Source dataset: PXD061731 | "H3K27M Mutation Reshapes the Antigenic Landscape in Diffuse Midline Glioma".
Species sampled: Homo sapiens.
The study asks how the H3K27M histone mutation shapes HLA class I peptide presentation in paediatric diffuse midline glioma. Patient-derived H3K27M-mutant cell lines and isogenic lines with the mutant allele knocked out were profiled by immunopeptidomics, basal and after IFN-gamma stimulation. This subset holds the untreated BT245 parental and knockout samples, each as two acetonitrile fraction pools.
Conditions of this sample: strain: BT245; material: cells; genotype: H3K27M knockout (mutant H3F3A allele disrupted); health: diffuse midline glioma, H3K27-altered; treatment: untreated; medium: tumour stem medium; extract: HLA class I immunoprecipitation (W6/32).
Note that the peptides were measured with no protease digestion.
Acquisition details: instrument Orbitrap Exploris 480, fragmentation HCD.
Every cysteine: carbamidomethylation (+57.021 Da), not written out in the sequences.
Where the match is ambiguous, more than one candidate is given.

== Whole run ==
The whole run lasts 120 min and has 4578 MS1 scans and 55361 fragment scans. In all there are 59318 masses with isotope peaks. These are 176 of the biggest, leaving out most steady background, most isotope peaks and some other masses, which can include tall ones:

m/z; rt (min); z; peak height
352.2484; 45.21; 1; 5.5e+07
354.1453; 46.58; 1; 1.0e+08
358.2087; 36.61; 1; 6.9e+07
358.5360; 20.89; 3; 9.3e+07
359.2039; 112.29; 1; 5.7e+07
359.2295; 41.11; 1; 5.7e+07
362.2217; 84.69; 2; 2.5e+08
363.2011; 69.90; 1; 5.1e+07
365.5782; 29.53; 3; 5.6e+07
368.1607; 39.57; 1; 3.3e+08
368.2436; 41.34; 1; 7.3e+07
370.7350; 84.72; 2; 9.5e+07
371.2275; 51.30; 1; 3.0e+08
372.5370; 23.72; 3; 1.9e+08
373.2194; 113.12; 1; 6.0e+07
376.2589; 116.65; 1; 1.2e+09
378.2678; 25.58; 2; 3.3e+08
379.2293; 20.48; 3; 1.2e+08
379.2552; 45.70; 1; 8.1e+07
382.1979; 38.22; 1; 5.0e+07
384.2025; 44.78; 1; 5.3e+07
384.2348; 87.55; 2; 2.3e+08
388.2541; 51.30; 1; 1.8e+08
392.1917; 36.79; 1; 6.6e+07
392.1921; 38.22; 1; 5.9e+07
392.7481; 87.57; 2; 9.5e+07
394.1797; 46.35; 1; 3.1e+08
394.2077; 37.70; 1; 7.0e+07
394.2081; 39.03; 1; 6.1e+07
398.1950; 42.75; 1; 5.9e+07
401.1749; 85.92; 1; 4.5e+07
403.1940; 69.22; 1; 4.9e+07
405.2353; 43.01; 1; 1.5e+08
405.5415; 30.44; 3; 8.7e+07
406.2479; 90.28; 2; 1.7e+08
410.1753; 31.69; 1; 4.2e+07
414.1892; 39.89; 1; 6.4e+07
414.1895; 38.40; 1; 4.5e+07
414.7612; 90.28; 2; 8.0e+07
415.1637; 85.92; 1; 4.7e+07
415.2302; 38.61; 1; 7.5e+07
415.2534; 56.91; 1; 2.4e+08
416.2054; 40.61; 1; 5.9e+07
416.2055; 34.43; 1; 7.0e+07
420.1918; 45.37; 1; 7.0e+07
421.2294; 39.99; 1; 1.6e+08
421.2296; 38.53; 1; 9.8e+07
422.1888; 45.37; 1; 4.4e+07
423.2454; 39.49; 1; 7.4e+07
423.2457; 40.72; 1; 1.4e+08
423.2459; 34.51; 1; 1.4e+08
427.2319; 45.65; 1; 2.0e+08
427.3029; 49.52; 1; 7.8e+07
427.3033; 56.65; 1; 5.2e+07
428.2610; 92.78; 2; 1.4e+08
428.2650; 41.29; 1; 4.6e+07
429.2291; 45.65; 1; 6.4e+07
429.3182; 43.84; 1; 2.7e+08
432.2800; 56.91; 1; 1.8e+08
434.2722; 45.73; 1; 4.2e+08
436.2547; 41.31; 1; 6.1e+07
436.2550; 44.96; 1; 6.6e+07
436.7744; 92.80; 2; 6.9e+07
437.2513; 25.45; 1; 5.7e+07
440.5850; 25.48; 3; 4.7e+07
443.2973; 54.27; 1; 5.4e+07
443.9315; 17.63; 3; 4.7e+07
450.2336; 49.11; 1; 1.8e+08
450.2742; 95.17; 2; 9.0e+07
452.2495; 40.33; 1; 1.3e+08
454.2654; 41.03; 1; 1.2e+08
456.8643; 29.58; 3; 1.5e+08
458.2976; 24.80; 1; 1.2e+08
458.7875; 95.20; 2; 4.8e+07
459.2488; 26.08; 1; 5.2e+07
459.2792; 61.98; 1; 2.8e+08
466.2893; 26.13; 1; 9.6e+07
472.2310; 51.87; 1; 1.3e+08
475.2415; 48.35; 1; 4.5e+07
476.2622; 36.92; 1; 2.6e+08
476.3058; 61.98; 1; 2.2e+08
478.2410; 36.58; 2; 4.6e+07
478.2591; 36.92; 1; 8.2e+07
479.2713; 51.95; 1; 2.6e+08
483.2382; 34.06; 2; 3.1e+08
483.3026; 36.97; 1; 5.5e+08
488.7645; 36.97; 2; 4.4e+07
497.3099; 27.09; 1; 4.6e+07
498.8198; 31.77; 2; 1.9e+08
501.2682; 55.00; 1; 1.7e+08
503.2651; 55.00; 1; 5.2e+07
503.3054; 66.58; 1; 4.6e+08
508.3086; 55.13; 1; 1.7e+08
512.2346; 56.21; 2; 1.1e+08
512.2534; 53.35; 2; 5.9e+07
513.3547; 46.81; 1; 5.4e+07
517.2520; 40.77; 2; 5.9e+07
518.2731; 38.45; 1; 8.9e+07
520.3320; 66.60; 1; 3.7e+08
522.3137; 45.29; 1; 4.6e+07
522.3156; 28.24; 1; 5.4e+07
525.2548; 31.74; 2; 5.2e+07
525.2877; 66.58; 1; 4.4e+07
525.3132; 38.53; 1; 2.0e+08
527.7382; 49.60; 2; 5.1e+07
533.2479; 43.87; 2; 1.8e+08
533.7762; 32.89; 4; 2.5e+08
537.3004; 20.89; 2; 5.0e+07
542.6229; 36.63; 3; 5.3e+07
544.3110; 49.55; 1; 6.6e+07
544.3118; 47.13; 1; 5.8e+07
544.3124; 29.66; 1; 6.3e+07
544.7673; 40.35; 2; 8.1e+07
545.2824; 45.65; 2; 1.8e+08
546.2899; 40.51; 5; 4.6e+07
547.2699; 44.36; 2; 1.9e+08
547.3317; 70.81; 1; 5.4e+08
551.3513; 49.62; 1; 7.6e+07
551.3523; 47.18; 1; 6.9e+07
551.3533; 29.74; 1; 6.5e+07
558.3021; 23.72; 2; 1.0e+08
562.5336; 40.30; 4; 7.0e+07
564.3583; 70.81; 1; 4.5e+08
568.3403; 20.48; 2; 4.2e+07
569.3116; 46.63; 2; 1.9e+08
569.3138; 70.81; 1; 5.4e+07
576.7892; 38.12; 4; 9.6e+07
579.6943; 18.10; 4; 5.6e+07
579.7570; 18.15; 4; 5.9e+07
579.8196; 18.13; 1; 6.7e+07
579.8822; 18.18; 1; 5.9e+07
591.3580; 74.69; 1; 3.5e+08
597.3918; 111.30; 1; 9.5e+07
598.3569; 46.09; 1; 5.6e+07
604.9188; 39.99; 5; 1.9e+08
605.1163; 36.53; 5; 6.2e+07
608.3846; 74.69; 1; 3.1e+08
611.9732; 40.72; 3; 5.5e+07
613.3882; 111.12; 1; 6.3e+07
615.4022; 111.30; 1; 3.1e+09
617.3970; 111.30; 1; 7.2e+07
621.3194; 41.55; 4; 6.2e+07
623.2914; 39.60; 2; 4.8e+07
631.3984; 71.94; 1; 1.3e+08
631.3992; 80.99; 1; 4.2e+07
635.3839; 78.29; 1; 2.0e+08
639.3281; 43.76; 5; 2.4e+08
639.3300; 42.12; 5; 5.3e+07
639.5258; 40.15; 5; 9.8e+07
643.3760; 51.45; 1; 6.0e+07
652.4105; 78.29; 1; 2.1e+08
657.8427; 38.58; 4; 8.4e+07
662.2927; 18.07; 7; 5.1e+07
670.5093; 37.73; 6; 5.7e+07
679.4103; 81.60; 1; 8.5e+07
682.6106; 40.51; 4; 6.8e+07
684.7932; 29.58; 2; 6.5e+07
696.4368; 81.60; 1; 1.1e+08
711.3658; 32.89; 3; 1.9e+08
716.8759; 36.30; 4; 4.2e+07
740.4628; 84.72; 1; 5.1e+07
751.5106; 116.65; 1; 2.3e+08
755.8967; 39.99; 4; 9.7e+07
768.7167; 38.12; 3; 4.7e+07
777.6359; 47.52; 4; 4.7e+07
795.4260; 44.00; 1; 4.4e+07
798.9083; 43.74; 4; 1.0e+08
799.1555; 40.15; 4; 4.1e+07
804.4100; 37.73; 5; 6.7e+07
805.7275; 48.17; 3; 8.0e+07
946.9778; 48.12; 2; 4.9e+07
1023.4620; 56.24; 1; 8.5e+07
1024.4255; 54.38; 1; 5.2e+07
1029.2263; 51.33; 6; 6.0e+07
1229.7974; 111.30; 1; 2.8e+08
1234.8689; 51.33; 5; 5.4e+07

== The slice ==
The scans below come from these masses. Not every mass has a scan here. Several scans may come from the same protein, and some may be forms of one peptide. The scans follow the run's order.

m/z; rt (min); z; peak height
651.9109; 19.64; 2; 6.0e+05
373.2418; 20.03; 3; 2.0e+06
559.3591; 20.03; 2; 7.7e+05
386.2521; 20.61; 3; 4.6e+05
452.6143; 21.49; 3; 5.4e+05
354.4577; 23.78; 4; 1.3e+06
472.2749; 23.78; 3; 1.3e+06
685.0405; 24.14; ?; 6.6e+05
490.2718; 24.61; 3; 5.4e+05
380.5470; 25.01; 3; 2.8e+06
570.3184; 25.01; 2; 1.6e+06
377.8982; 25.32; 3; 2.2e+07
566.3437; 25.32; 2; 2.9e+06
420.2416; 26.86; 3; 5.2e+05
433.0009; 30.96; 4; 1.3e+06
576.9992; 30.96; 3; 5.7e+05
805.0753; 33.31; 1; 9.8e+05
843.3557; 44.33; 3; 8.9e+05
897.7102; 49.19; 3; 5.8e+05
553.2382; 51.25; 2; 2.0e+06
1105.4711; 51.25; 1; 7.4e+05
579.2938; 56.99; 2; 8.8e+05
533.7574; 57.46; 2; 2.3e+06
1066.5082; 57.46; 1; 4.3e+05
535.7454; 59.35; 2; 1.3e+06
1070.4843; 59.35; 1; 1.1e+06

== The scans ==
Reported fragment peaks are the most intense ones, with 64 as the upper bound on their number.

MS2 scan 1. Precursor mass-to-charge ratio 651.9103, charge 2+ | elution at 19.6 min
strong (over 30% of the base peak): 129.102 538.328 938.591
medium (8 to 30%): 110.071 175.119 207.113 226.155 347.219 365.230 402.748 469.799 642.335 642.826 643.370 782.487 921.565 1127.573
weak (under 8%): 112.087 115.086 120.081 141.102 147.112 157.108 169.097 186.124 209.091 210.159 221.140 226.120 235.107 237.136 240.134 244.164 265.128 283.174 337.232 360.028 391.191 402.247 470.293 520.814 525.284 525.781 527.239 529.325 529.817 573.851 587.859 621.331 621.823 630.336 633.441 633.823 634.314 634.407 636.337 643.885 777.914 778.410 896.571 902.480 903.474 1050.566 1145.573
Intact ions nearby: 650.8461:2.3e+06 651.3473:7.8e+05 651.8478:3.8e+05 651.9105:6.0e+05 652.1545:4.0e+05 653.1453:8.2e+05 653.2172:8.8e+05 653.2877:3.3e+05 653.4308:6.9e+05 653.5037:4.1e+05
Best match: KVHPAVVIRQR (confidence 0.90)
Identified fragments:
y1 175.119
y8 938.591
y8^2 469.799
y9^2 538.328
y10^2 587.859
b3 365.230
y1-H2O 157.108
y8-NH3 921.565
y9-NH3^2 529.817
b2-H2O 210.159
b3-H2O 347.219
a3 337.232
immonium H 110.071
immonium R-NH3 112.087

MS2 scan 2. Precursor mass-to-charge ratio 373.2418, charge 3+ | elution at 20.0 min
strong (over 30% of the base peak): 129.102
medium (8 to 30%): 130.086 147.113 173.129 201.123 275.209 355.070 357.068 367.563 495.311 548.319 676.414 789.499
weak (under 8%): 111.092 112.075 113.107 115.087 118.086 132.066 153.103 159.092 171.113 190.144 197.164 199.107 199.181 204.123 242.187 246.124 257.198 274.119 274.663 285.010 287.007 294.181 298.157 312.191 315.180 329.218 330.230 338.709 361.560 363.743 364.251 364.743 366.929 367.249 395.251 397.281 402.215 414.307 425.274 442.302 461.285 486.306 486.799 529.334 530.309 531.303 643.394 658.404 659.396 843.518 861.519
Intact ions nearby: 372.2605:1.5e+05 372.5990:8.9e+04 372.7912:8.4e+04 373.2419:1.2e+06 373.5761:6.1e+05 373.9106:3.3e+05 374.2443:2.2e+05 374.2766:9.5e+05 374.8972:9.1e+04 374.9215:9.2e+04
Best match: KSLIKSWKK (confidence 0.99)
Identified fragments:
y1 147.113
y2 275.209
y3 461.285
y4 548.319
y4^2 274.663
y5 676.414
y5^2 338.709
y6 789.499
y6^2 395.251
y8^2 495.311
b3 329.218
b4 442.302
b8^2 486.306
y1-H2O 129.102
y1-NH3 130.086
y2-H2O 257.198
y4-H2O 530.309
y5-H2O 658.404
y8-NH3^2 486.799
b2-NH3 199.107
b3-NH3 312.191
b4-NH3 425.274
a4 414.307
precursor-NH3^3 367.563
int(KSW) 402.215
immonium W 159.092

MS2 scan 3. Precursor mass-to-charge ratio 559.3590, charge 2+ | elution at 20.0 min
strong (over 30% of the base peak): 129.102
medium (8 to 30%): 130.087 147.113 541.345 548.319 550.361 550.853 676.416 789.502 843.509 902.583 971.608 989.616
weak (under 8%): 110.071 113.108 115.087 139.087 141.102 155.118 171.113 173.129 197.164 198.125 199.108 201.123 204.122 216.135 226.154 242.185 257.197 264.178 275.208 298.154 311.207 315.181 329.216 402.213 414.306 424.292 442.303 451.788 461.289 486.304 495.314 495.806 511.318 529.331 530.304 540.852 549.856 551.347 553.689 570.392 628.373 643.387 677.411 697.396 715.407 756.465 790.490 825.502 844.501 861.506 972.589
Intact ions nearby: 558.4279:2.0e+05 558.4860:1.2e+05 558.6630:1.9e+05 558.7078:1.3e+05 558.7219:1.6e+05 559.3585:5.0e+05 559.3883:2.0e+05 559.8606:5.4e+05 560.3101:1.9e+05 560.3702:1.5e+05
The same neutral mass as scan 2, in a different charge state and at about the same time. The peaks in common include that scan's b8^2, y1, y2, y3, y4, y5, y6 and y8^2.
Best match: KSLIKSWKK (confidence 0.99)
Identified fragments:
y1 147.113
y2 275.208
y3 461.289
y4 548.319
y5 676.416
y6 789.502
y7 902.583
y8 989.616
y8^2 495.314
b2 216.135
b3 329.216
b4 442.303
b5 570.392
b7 843.509
b8 971.608
b8^2 486.304
y1-H2O 129.102
y1-NH3 130.087
y2-H2O 257.197
y4-H2O 530.304
y8-NH3 972.589
b2-H2O 198.125
b2-NH3 199.108
b3-H2O 311.207
b4-H2O 424.292
b7-H2O 825.502
a4 414.306
precursor-H2O^2 550.361
precursor-NH3^2 550.853
int(SL-CO) 173.129
int(SL) 201.123
int(IK) 242.185
int(WK) 315.181
int(KSW) 402.213

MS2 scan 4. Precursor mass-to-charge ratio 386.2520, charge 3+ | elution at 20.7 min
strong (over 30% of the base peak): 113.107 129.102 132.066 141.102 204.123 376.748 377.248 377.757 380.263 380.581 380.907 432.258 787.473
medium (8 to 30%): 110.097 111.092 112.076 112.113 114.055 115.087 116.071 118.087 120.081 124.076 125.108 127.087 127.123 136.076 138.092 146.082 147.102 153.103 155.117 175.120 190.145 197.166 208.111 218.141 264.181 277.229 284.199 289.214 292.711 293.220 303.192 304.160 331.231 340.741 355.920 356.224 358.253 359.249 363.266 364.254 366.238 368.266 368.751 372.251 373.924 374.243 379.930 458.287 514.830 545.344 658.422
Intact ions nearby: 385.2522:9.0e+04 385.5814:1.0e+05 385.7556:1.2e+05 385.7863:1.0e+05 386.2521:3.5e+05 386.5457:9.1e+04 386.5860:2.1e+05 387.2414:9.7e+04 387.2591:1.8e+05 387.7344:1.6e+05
Best match: KLKEILKER (confidence 0.99)
Identified fragments:
y1 175.120
y2 304.160
y3 432.258
y4 545.344
y5 658.422
y6 787.473
y7^2 458.287
y8^2 514.830
precursor-NH3^3 380.581

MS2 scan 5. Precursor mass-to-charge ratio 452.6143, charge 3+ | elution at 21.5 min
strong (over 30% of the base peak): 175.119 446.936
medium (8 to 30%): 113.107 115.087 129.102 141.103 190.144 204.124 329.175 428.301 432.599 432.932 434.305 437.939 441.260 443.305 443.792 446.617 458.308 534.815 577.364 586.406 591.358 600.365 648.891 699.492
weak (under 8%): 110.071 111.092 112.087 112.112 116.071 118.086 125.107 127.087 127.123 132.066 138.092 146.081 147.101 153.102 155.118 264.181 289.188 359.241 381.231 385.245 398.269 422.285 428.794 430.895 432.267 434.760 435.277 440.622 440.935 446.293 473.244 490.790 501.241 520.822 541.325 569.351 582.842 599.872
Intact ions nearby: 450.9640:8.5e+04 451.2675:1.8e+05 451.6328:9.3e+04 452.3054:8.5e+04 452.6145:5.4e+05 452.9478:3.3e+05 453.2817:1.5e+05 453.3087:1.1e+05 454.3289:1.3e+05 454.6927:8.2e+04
Best match: RTNERLKVALR (confidence 0.99)
Identified fragments:
y1 175.119
y3 359.241
y4 458.308
y5 586.406
y6 699.492
y7^2 428.301
y10^2 600.365
b4 501.241
b5^2 329.175
b9^2 534.815
b10^2 591.358
y9-NH3^2 541.325
b8-NH3^2 490.790
b10-NH3^2 582.842
a4 473.244
precursor-H2O^3 446.617
precursor-NH3^3 446.936
immonium R-NH3 112.087

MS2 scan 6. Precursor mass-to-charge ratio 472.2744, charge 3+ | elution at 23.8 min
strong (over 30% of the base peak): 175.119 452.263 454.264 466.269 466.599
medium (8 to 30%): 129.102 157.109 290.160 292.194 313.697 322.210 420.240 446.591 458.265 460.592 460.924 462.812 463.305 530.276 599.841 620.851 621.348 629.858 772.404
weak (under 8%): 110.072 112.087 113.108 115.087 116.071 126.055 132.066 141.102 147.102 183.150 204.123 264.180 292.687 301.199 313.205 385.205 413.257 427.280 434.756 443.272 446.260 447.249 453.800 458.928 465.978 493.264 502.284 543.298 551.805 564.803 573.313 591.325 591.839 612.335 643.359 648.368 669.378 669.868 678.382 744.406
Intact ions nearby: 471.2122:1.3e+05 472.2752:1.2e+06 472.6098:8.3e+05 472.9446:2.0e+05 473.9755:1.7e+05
Best match: RIMELEGRVRR (confidence 0.99)
Identified fragments:
y1 175.119
y5^2 322.210
y7^2 443.272
y9^2 573.313
y10^2 629.858
y10^3 420.240
b4 530.276
b5 643.359
b6 772.404
b8^2 493.264
b10^2 620.851
y1-H2O 157.109
y5-NH3^2 313.697
y7-NH3^2 434.756
y9-NH3^2 564.803
y10-NH3^2 621.348
b10-NH3^2 612.335
a4 502.284
a6 744.406
precursor-H2O^3 466.269
precursor-NH3^3 466.599
immonium R-NH3 112.087

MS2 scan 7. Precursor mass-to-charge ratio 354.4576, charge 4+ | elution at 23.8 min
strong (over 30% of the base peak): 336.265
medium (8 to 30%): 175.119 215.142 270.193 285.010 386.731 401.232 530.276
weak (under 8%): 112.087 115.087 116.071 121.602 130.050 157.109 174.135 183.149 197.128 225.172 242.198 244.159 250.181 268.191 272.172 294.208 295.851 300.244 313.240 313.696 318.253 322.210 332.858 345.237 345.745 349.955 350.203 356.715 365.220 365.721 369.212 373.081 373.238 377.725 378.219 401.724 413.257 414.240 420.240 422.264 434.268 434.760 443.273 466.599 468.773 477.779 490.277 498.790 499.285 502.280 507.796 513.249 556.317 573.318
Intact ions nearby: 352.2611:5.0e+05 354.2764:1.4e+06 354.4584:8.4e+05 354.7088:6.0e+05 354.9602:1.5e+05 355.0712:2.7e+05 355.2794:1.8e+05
The same neutral mass as scan 6, at another charge and at about the same time. Recurring here: scan 6's b4, y1, y5^2, y7^2, y9^2 and y10^3.
Best match: RIMELEGRVRR (confidence 0.99)
Identified fragments:
y1 175.119
y5^2 322.210
y5^3 215.142
y6^2 386.731
y7^2 443.273
y7^3 295.851
y8^2 507.796
y9^2 573.318
y10^3 420.240
b2 270.193
b3 401.232
b4 530.276
b10^3 414.240
y1-H2O 157.109
y5-NH3^2 313.696
y6-H2O^2 377.725
y6-NH3^2 378.219
y7-H2O^2 434.268
y7-NH3^2 434.760
y8-H2O^2 498.790
y8-NH3^2 499.285
b4-NH3 513.249
a2 242.198
a3 373.238
a4 502.280
precursor-H2O^4 349.955
precursor-NH3^4 350.203
immonium R-NH3 112.087

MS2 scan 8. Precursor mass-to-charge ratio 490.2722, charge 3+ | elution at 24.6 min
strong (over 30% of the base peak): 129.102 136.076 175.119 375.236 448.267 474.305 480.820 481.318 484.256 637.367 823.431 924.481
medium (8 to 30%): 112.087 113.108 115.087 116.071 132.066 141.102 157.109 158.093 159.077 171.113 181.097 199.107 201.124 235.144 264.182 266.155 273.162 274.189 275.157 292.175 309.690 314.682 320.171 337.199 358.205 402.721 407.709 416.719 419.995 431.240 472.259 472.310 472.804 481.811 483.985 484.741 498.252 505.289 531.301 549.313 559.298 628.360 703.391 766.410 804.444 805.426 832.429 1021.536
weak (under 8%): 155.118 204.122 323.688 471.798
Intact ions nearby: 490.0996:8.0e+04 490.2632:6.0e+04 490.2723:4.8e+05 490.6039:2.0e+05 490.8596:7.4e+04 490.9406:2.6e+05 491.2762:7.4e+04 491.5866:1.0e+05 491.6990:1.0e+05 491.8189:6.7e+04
Best match: RYKPTGEYVTVR (confidence 0.99)
Identified fragments:
y1 175.119
y2 274.189
y3 375.236
y4 474.305
y5 637.367
y6 766.410
y7 823.431
y8 924.481
y9 1021.536
b2 320.171
b3 448.267
b4^2 273.162
b5^2 323.688
b6 703.391
b7 832.429
b7^2 416.719
b8^2 498.252
y1-H2O 157.109
y1-NH3 158.093
y3-NH3 358.205
y7-H2O 805.426
b3-NH3 431.240
b5-H2O 628.360
b5-H2O^2 314.682
b7-H2O^2 407.709
a2 292.175
int(TG) 159.077
int(PT-CO) 171.113
int(PT-H2O) 181.097
int(PT) 199.107
int(VT) 201.124
immonium R-NH3 112.087
immonium Y 136.076

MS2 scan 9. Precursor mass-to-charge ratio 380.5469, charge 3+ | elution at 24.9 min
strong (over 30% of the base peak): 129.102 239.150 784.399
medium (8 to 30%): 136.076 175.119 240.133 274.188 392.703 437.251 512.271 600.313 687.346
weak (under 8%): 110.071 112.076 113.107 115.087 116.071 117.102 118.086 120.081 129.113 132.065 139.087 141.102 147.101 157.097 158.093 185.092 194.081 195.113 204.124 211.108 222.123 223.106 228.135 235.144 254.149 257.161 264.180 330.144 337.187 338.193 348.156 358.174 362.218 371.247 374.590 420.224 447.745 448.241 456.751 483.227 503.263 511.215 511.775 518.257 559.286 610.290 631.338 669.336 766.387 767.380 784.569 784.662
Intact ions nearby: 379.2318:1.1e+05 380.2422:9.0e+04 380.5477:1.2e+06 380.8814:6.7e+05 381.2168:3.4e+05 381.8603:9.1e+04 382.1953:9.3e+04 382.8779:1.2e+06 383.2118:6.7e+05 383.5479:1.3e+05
Best match: VQKPSYYVR (confidence 0.99)
Identified fragments:
y1 175.119
y2 274.188
y3 437.251
y4 600.313
y5 687.346
y6 784.399
y6^2 392.703
y7^2 456.751
b2 228.135
y1-NH3 158.093
y2-NH3 257.161
y3-NH3 420.224
y5-H2O 669.336
y6-H2O 766.387
y7-H2O^2 447.745
y7-NH3^2 448.241
y8-H2O^2 511.775
y8-NH3^2 512.271
b2-NH3 211.108
int(PS-CO) 157.097
int(PS) 185.092
int(PSY-H2O) 330.144
int(PSY) 348.156
int(PSYY) 511.215
int(PSYYV) 610.290
immonium R 129.113
immonium Y 136.076

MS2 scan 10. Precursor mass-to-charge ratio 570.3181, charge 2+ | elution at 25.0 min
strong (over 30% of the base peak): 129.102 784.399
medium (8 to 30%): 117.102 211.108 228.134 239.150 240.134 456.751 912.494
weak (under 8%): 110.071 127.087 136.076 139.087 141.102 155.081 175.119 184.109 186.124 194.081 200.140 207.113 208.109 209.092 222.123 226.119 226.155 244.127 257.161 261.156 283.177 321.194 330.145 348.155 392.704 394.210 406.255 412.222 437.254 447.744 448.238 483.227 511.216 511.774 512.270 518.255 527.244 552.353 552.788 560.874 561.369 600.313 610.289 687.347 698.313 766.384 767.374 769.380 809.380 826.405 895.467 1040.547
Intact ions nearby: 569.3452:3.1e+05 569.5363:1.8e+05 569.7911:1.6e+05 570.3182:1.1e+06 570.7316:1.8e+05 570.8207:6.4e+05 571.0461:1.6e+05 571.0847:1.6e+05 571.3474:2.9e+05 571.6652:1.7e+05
Same neutral mass as scan 9, in a different charge state and at about the same time. Shared peaks include that scan's b2, y1, y3, y4, y5, y6, y6^2 and y7^2.
Best match: VQKPSYYVR (confidence 0.99)
Identified fragments:
y1 175.119
y3 437.254
y4 600.313
y5 687.347
y6 784.399
y6^2 392.704
y7 912.494
y7^2 456.751
y8 1040.547
b2 228.134
y2-NH3 257.161
y6-H2O 766.384
y6-NH3 767.374
y7-NH3 895.467
y7-H2O^2 447.744
y7-NH3^2 448.238
y8-H2O^2 511.774
y8-NH3^2 512.270
b2-NH3 211.108
a2 200.140
int(KP) 226.155
int(PSY-H2O) 330.145
int(PSY) 348.155
int(PSYY) 511.216
int(PSYYV) 610.289
immonium Y 136.076

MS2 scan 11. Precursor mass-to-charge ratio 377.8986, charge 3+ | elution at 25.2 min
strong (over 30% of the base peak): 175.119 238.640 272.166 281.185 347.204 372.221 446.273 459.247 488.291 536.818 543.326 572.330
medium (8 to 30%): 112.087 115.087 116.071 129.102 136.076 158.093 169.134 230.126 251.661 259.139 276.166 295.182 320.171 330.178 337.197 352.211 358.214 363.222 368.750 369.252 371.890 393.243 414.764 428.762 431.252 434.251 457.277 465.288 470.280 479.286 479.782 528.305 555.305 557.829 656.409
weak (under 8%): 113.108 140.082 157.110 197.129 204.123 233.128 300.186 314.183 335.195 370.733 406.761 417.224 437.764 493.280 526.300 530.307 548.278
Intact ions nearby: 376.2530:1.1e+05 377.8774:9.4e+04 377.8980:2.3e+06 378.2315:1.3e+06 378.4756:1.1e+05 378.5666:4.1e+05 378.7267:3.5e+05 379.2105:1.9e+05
Best match: RYRLPVATR (confidence 0.99)
Identified fragments:
y1 175.119
y2 276.166
y3 347.204
y4 446.273
y5 543.326
y5^2 272.166
y6 656.409
y7^2 406.761
y8^2 488.291
b2 320.171
b3^2 238.640
b4^2 295.182
b6^2 393.243
b7^2 428.762
b8^2 479.286
y1-H2O 157.110
y1-NH3 158.093
y2-NH3 259.139
y3-NH3 330.178
y5-NH3 526.300
y8-NH3^2 479.782
b3-NH3 459.247
b3-NH3^2 230.126
b4-NH3 572.330
b5-NH3^2 335.195
b8-H2O^2 470.280
precursor-H2O^3 371.890
precursor-NH3^3 372.221
int(PV-CO) 169.134
int(PV) 197.129
int(YRLP) 530.307
immonium R-NH3 112.087
immonium Y 136.076

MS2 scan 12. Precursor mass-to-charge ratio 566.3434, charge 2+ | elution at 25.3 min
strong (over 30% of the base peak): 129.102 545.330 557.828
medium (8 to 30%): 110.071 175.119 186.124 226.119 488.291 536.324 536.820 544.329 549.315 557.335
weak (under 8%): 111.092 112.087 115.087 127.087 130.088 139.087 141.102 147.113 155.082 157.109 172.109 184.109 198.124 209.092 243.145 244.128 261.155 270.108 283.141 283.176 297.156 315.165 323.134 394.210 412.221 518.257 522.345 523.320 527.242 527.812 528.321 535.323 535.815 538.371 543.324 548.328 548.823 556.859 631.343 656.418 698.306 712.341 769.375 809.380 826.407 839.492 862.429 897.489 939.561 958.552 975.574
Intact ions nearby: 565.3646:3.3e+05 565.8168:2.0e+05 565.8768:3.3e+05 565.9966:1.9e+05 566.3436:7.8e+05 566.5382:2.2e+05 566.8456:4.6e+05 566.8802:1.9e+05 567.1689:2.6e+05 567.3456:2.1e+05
The same neutral mass as scan 11, at another charge and at about the same time. Recurring here: that scan's y1, y5 and y8^2.
Best match: RYRLPVATR (confidence 0.95)
Identified fragments:
y1 175.119
y5 543.324
y8 975.574
y8^2 488.291
y1-H2O 157.109
y8-NH3 958.552
b7-NH3 839.492
b8-H2O 939.561
precursor-H2O^2 557.335
precursor-NH3^2 557.828
immonium R-NH3 112.087

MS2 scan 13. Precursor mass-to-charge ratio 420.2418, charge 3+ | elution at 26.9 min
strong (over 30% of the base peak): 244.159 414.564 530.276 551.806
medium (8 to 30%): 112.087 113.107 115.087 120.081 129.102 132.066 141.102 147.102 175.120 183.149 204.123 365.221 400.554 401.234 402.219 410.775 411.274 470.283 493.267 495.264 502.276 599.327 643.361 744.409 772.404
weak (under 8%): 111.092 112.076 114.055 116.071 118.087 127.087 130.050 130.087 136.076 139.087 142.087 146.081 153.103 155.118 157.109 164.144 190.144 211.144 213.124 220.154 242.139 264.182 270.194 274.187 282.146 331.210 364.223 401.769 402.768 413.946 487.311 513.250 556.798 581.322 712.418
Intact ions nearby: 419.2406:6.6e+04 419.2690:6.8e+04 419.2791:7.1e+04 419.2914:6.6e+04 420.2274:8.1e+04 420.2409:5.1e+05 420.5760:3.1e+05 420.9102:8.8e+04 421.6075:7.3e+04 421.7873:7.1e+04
Against scan 7, the neutral mass is about 156.10 Da lighter. The peaks in common include that scan's b2, b3, b4 and y1. Shifted by that mass, divided by the ion's charge: that scan's y5^2 to 244.159 (y4^2 here), y7^2 to 365.221 (y6^2 here), y9^2 to 495.264 (y8^2 here).
Best match: RIMELEGRVR (confidence 0.99)
Identified fragments:
y1 175.120
y2 274.187
y4 487.311
y4^2 244.159
y6^2 365.221
y8^2 495.264
y9^2 551.806
b2 270.194
b3 401.234
b4 530.276
b5 643.361
b6 772.404
b8^2 493.267
y1-H2O 157.109
y4-NH3 470.283
y5-NH3 599.327
y6-NH3 712.418
b2-NH3^2 127.087
b4-NH3 513.250
a6 744.409
precursor-NH3^3 414.564
immonium R-NH3 112.087

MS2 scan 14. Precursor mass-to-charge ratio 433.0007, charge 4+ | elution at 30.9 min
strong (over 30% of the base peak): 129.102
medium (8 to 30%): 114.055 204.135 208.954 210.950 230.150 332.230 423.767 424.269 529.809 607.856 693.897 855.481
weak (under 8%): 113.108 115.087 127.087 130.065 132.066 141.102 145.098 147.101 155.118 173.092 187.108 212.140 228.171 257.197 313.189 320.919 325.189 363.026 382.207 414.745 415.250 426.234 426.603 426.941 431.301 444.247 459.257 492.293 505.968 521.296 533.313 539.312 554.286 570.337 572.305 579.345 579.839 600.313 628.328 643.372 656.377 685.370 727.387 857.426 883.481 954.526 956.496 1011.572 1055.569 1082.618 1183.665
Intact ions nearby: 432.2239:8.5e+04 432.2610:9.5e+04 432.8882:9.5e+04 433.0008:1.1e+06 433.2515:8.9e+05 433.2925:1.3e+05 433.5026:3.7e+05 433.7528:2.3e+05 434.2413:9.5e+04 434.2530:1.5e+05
Best match: (+42.01)-ATKTAGVGRWEVVKKG (confidence 0.98)
Identified fragments:
y2 204.135
y3 332.230
y4 431.301
y9^2 529.809
y10^2 579.345
y11^2 607.856
y12^2 643.372
y13^2 693.897
y15^3 539.312
b1 114.055
b4 444.247
b6 572.305
b11^2 600.313
y8-H2O^2 492.293
y9-NH3^2 521.296
y10-H2O^2 570.337
b3-H2O 325.189
b4-H2O 426.234
a2 187.108

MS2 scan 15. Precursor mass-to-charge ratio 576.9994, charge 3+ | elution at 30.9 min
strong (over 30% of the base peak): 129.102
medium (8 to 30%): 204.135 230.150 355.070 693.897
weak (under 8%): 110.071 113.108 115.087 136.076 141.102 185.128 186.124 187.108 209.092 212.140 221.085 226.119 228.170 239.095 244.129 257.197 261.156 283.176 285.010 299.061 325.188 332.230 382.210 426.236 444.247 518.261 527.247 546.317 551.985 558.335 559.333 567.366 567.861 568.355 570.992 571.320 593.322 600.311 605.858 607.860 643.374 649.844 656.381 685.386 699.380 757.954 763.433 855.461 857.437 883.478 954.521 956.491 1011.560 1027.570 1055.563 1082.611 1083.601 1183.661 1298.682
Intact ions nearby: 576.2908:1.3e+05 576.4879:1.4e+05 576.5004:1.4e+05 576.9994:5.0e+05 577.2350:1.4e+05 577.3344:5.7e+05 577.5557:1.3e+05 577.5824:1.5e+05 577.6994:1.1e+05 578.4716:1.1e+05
The same neutral mass as scan 14, at another charge and at about the same time. Recurring here: scan 14's b4, b11^2, y2, y3, y11^2, y12^2 and y13^2.
Best match: (+42.01)-ATKTAGVGRWEVVKKG (confidence 0.99)
Identified fragments:
y2 204.135
y3 332.230
y11^2 607.860
y12^2 643.374
y13^2 693.897
y14^2 757.954
b4 444.247
b11^2 600.311
b12 1298.682
b12^2 649.844
b13^2 699.380
b14^2 763.433
y2-H2O 186.124
y13-NH3^2 685.386
b3-H2O 325.188
b4-H2O 426.236
a2 187.108
precursor-H2O^3 570.992
precursor-NH3^3 571.320

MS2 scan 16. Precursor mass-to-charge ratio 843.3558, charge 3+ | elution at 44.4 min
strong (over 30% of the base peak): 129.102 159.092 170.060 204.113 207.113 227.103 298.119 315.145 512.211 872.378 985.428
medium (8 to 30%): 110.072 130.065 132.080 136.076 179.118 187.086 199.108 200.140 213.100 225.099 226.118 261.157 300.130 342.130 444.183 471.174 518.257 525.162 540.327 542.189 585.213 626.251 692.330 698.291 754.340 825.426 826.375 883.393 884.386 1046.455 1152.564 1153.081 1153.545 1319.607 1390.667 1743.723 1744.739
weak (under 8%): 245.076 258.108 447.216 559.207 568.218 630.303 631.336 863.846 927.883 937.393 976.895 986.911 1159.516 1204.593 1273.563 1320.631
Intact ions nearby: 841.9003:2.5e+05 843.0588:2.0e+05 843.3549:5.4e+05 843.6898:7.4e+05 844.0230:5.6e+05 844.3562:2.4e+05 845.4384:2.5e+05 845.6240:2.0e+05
Best match: WQEDPEPEDENLYEKNPDSHG (confidence 0.99)
Identified fragments:
y2 213.100
y3 300.130
y5 512.211
y6 626.251
y7 754.340
y8 883.393
y9 1046.455
y10 1159.516
y11 1273.563
y15 1743.723
y15^2 872.378
y17^2 985.428
b2 315.145
b3 444.183
b4 559.207
y16-H2O^2 927.883
y17-NH3^2 976.895
b2-NH3 298.119
b4-NH3 542.189
int(PE-CO) 199.108
int(SH) 225.099
int(PE) 227.103
int(ED) 245.076
int(QE) 258.108
int(EDP) 342.130
int(EDPE) 471.174
int(PEDEN) 585.213
immonium H 110.072
immonium Y 136.076
immonium W 159.092
y15 isotope 1744.739

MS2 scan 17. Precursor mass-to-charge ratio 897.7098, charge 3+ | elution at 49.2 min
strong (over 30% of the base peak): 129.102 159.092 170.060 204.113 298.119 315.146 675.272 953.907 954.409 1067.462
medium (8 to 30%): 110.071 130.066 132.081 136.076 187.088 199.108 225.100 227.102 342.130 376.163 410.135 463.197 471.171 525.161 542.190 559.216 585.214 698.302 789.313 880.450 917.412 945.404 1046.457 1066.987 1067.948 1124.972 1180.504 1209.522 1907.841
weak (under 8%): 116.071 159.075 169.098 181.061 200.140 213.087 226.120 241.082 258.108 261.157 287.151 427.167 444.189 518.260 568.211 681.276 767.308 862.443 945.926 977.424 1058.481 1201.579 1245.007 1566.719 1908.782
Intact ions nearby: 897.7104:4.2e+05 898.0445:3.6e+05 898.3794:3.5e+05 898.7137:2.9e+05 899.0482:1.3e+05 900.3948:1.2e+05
Against scan 16, the neutral mass is about 163.06 Da heavier. The peaks in common include scan 16's b2, b3 and b4. Shifted by that mass: that scan's y2 to 376.163 (y3 here), y3 to 463.197 (y4 here), y5 to 675.272 (y6 here), y6 to 789.313 (y7 here), y7 to 917.412 (y8 here).
Best match: WQEDPEPEDENLYEKNPDSHGY (confidence 0.99)
Identified fragments:
y3 376.163
y4 463.197
y6 675.272
y7 789.313
y8 917.412
y9 1046.457
y10 1209.522
y16^2 953.907
b2 315.146
b3 444.189
b4 559.216
y16-NH3^2 945.404
b2-NH3 298.119
b3-NH3 427.167
b4-NH3 542.190
b6-H2O 767.308
a2 287.151
int(PE-CO) 199.108
int(DP) 213.087
int(SH) 225.100
int(PE) 227.102
int(QE) 258.108
int(EDP) 342.130
int(EDPE) 471.171
int(PEDEN) 585.214
int(PEDENL) 698.302
immonium H 110.071
immonium Y 136.076
immonium W 159.092
y16^2 isotope 954.409

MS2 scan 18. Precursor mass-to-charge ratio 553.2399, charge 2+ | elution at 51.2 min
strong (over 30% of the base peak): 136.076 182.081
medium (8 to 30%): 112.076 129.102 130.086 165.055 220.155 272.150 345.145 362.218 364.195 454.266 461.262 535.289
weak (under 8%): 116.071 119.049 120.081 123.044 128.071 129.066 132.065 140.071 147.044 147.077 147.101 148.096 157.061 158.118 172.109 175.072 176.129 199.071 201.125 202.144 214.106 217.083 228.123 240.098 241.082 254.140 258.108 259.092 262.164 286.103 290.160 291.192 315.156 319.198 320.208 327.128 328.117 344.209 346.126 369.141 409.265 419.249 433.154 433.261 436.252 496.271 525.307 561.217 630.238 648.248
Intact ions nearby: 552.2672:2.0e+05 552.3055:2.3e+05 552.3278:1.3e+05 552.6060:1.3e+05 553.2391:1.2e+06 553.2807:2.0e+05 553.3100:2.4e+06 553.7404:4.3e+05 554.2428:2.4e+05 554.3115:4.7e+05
Best match: SSEEQSLYY (confidence 0.99)
Identified fragments:
y1 182.081
y2 345.145
b2 175.072
b4 433.154
b5 561.217
b6 648.248
b2-H2O 157.061
b3-H2O 286.103
b6-H2O 630.238
a2 147.077
int(SEE-H2O) 328.117
int(SEE) 346.126
immonium Y 136.076

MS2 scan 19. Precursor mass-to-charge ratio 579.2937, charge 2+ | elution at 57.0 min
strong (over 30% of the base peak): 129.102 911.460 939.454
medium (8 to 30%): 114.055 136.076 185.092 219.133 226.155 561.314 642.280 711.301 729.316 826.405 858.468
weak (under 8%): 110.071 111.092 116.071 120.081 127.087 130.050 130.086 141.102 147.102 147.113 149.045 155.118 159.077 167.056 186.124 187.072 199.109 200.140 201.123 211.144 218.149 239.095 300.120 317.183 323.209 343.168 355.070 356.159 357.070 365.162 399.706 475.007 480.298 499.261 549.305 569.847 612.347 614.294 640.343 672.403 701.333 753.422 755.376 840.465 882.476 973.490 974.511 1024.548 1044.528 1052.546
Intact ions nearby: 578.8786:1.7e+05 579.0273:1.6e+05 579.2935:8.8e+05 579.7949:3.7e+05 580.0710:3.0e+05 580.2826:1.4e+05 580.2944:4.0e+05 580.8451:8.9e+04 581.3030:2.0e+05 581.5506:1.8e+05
Best match: (+42.01)-AADGERSPLLS (confidence 0.99)
Identified fragments:
y2 219.133
y6 672.403
y8 858.468
y9 973.490
y10 1044.528
b1 114.055
b2 185.092
b3 300.120
b6 642.280
b7 729.316
b7^2 365.162
b9 939.454
b10 1052.546
y2-H2O 201.123
y8-H2O 840.465
b7-H2O 711.301
b7-H2O^2 356.159
a9 911.460
a10 1024.548

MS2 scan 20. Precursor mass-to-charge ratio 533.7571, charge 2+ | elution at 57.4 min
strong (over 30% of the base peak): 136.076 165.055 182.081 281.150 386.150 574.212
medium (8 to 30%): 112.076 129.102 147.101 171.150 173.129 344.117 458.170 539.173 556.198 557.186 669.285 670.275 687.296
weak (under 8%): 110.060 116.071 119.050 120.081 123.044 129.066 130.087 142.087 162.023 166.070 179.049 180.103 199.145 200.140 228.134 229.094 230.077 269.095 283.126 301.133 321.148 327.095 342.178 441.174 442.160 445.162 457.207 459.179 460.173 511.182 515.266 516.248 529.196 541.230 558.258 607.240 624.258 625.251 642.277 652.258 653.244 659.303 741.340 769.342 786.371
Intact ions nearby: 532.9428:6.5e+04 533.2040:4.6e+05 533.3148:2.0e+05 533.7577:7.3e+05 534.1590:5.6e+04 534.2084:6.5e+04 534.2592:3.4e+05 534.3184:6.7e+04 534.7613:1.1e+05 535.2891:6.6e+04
Best match: ETDNNIVVY (confidence 0.99)
Identified fragments:
y1 182.081
y2 281.150
b4 460.173
b5 574.212
b6 687.296
b7 786.371
b4-H2O 442.160
b5-H2O 556.198
b5-NH3 557.186
b6-H2O 669.285
b6-NH3 670.275
b7-NH3 769.342
a6 659.303
int(VV-CO) 171.150
int(VV) 199.145
int(NI-CO) 200.140
int(NI) 228.134
int(NN) 229.094
int(DN) 230.077
int(NNI) 342.178
int(DNNI) 457.207
immonium Y 136.076

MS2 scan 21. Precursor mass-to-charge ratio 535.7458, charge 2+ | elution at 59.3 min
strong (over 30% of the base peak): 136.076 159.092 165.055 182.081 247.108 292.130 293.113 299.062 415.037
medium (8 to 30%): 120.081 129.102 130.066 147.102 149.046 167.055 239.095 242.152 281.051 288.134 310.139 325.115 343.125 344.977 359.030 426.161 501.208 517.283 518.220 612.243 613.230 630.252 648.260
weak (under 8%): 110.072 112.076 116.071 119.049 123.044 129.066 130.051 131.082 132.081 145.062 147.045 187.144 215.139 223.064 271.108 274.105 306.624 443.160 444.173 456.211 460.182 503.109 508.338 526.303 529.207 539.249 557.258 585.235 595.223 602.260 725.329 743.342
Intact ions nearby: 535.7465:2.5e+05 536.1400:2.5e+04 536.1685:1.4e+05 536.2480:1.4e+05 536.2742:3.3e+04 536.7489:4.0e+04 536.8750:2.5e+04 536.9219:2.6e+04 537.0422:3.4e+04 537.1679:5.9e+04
Best match: WTDGSTLQY (confidence 0.99)
Identified fragments:
y1 182.081
y2 310.139
b2 288.134
b4 460.182
b6 648.260
y2-H2O 292.130
y2-NH3 293.113
b5-H2O 529.207
b6-H2O 630.252
b7-H2O 743.342
int(TDG) 274.105
immonium Y 136.076
immonium W 159.092

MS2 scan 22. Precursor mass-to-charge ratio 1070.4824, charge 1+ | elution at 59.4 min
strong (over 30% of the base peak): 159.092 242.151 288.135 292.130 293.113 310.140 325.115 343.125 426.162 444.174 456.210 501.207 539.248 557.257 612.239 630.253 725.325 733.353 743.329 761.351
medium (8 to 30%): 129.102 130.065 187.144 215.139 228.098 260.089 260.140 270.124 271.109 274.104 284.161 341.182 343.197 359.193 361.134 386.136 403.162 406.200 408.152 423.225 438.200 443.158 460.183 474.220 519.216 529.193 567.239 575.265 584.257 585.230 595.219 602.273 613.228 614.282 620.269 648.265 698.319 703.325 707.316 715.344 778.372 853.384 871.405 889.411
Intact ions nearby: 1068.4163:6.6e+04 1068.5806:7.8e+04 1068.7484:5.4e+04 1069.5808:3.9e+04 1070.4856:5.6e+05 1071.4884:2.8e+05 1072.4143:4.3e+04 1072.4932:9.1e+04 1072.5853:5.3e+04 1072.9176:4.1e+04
The same neutral mass as scan 21, at another charge and at about the same time. Shared peaks include scan 21's b2, b4, b6 and y2.
Best match: WTDGSTLQY (confidence 0.99)
Identified fragments:
y2 310.140
y3 423.225
b2 288.135
b3 403.162
b4 460.183
b6 648.265
b7 761.351
b8 889.411
y2-H2O 292.130
b6-H2O 630.253
b7-H2O 743.329
b8-H2O 871.405
a2 260.140
a6 620.269
a7 733.353
int(DGS) 260.089
int(TDG) 274.104
int(TLQ) 343.197
int(GSTL) 359.193
int(TDGS) 361.134
immonium W 159.092

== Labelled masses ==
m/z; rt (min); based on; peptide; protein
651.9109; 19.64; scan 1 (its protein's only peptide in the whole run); KVHPAVVIRQR; RPL23 (rests on one peptide)
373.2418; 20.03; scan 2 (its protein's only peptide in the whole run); KSLIKSWKK; TCEA1 (or a close relative) (rests on one peptide)
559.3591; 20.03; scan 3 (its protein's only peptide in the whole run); KSLIKSWKK; TCEA1 (or a close relative) (rests on one peptide)
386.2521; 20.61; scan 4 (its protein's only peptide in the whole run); KLKEILKER; YARS1 (rests on one peptide)
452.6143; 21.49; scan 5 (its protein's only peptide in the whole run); RTNERLKVALR; RNF40 (rests on one peptide)
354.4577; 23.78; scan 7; RIMELEGRVRR; GOLM1
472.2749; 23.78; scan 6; RIMELEGRVRR; GOLM1
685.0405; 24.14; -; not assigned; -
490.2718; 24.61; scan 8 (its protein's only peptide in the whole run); RYKPTGEYVTVR; STRADA (rests on one peptide)
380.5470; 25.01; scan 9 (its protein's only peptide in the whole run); VQKPSYYVR; PLIN2 (rests on one peptide)
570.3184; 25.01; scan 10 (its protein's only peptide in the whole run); VQKPSYYVR; PLIN2 (rests on one peptide)
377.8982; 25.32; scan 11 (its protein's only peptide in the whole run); RYRLPVATR; TCAF1 (rests on one peptide)
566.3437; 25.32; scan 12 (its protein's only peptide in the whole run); RYRLPVATR; TCAF1 (rests on one peptide)
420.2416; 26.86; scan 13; RIMELEGRVR; GOLM1
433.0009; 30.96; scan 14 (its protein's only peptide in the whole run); (+42.01)-ATKTAGVGRWEVVKKG; TMEM214 (rests on one peptide)
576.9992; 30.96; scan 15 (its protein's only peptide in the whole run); (+42.01)-ATKTAGVGRWEVVKKG; TMEM214 (rests on one peptide)
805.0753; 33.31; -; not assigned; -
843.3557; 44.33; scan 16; WQEDPEPEDENLYEKNPDSHG; NDUFB11
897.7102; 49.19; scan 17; WQEDPEPEDENLYEKNPDSHGY; NDUFB11
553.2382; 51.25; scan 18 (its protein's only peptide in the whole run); SSEEQSLYY; GREB1L (rests on one peptide)
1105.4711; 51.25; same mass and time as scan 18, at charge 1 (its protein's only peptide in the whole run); SSEEQSLYY; GREB1L (rests on one peptide)
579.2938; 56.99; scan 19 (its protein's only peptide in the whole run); (+42.01)-AADGERSPLLS; PIP4P1 (rests on one peptide)
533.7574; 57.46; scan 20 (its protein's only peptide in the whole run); ETDNNIVVY; PTS (rests on one peptide)
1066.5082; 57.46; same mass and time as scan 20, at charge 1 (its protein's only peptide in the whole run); ETDNNIVVY; PTS (rests on one peptide)
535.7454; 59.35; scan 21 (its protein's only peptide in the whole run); WTDGSTLQY; VCAN (rests on one peptide)
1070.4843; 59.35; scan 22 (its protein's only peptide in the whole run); WTDGSTLQY; VCAN (rests on one peptide)

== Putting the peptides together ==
- Scans 6, 7 and 13: 2 peptides of Golgi membrane protein 1 (GOLM1, Q8NBJ4). These scans cover residues 45-55 of its 401 residues.
- Scans 16 and 17: 2 peptides of NADH dehydrogenase [ubiquinone] 1 beta subcomplex subunit 11, mitochondrial (NDUFB11, Q9NX14). These scans cover residues 55-76 of its 153 residues.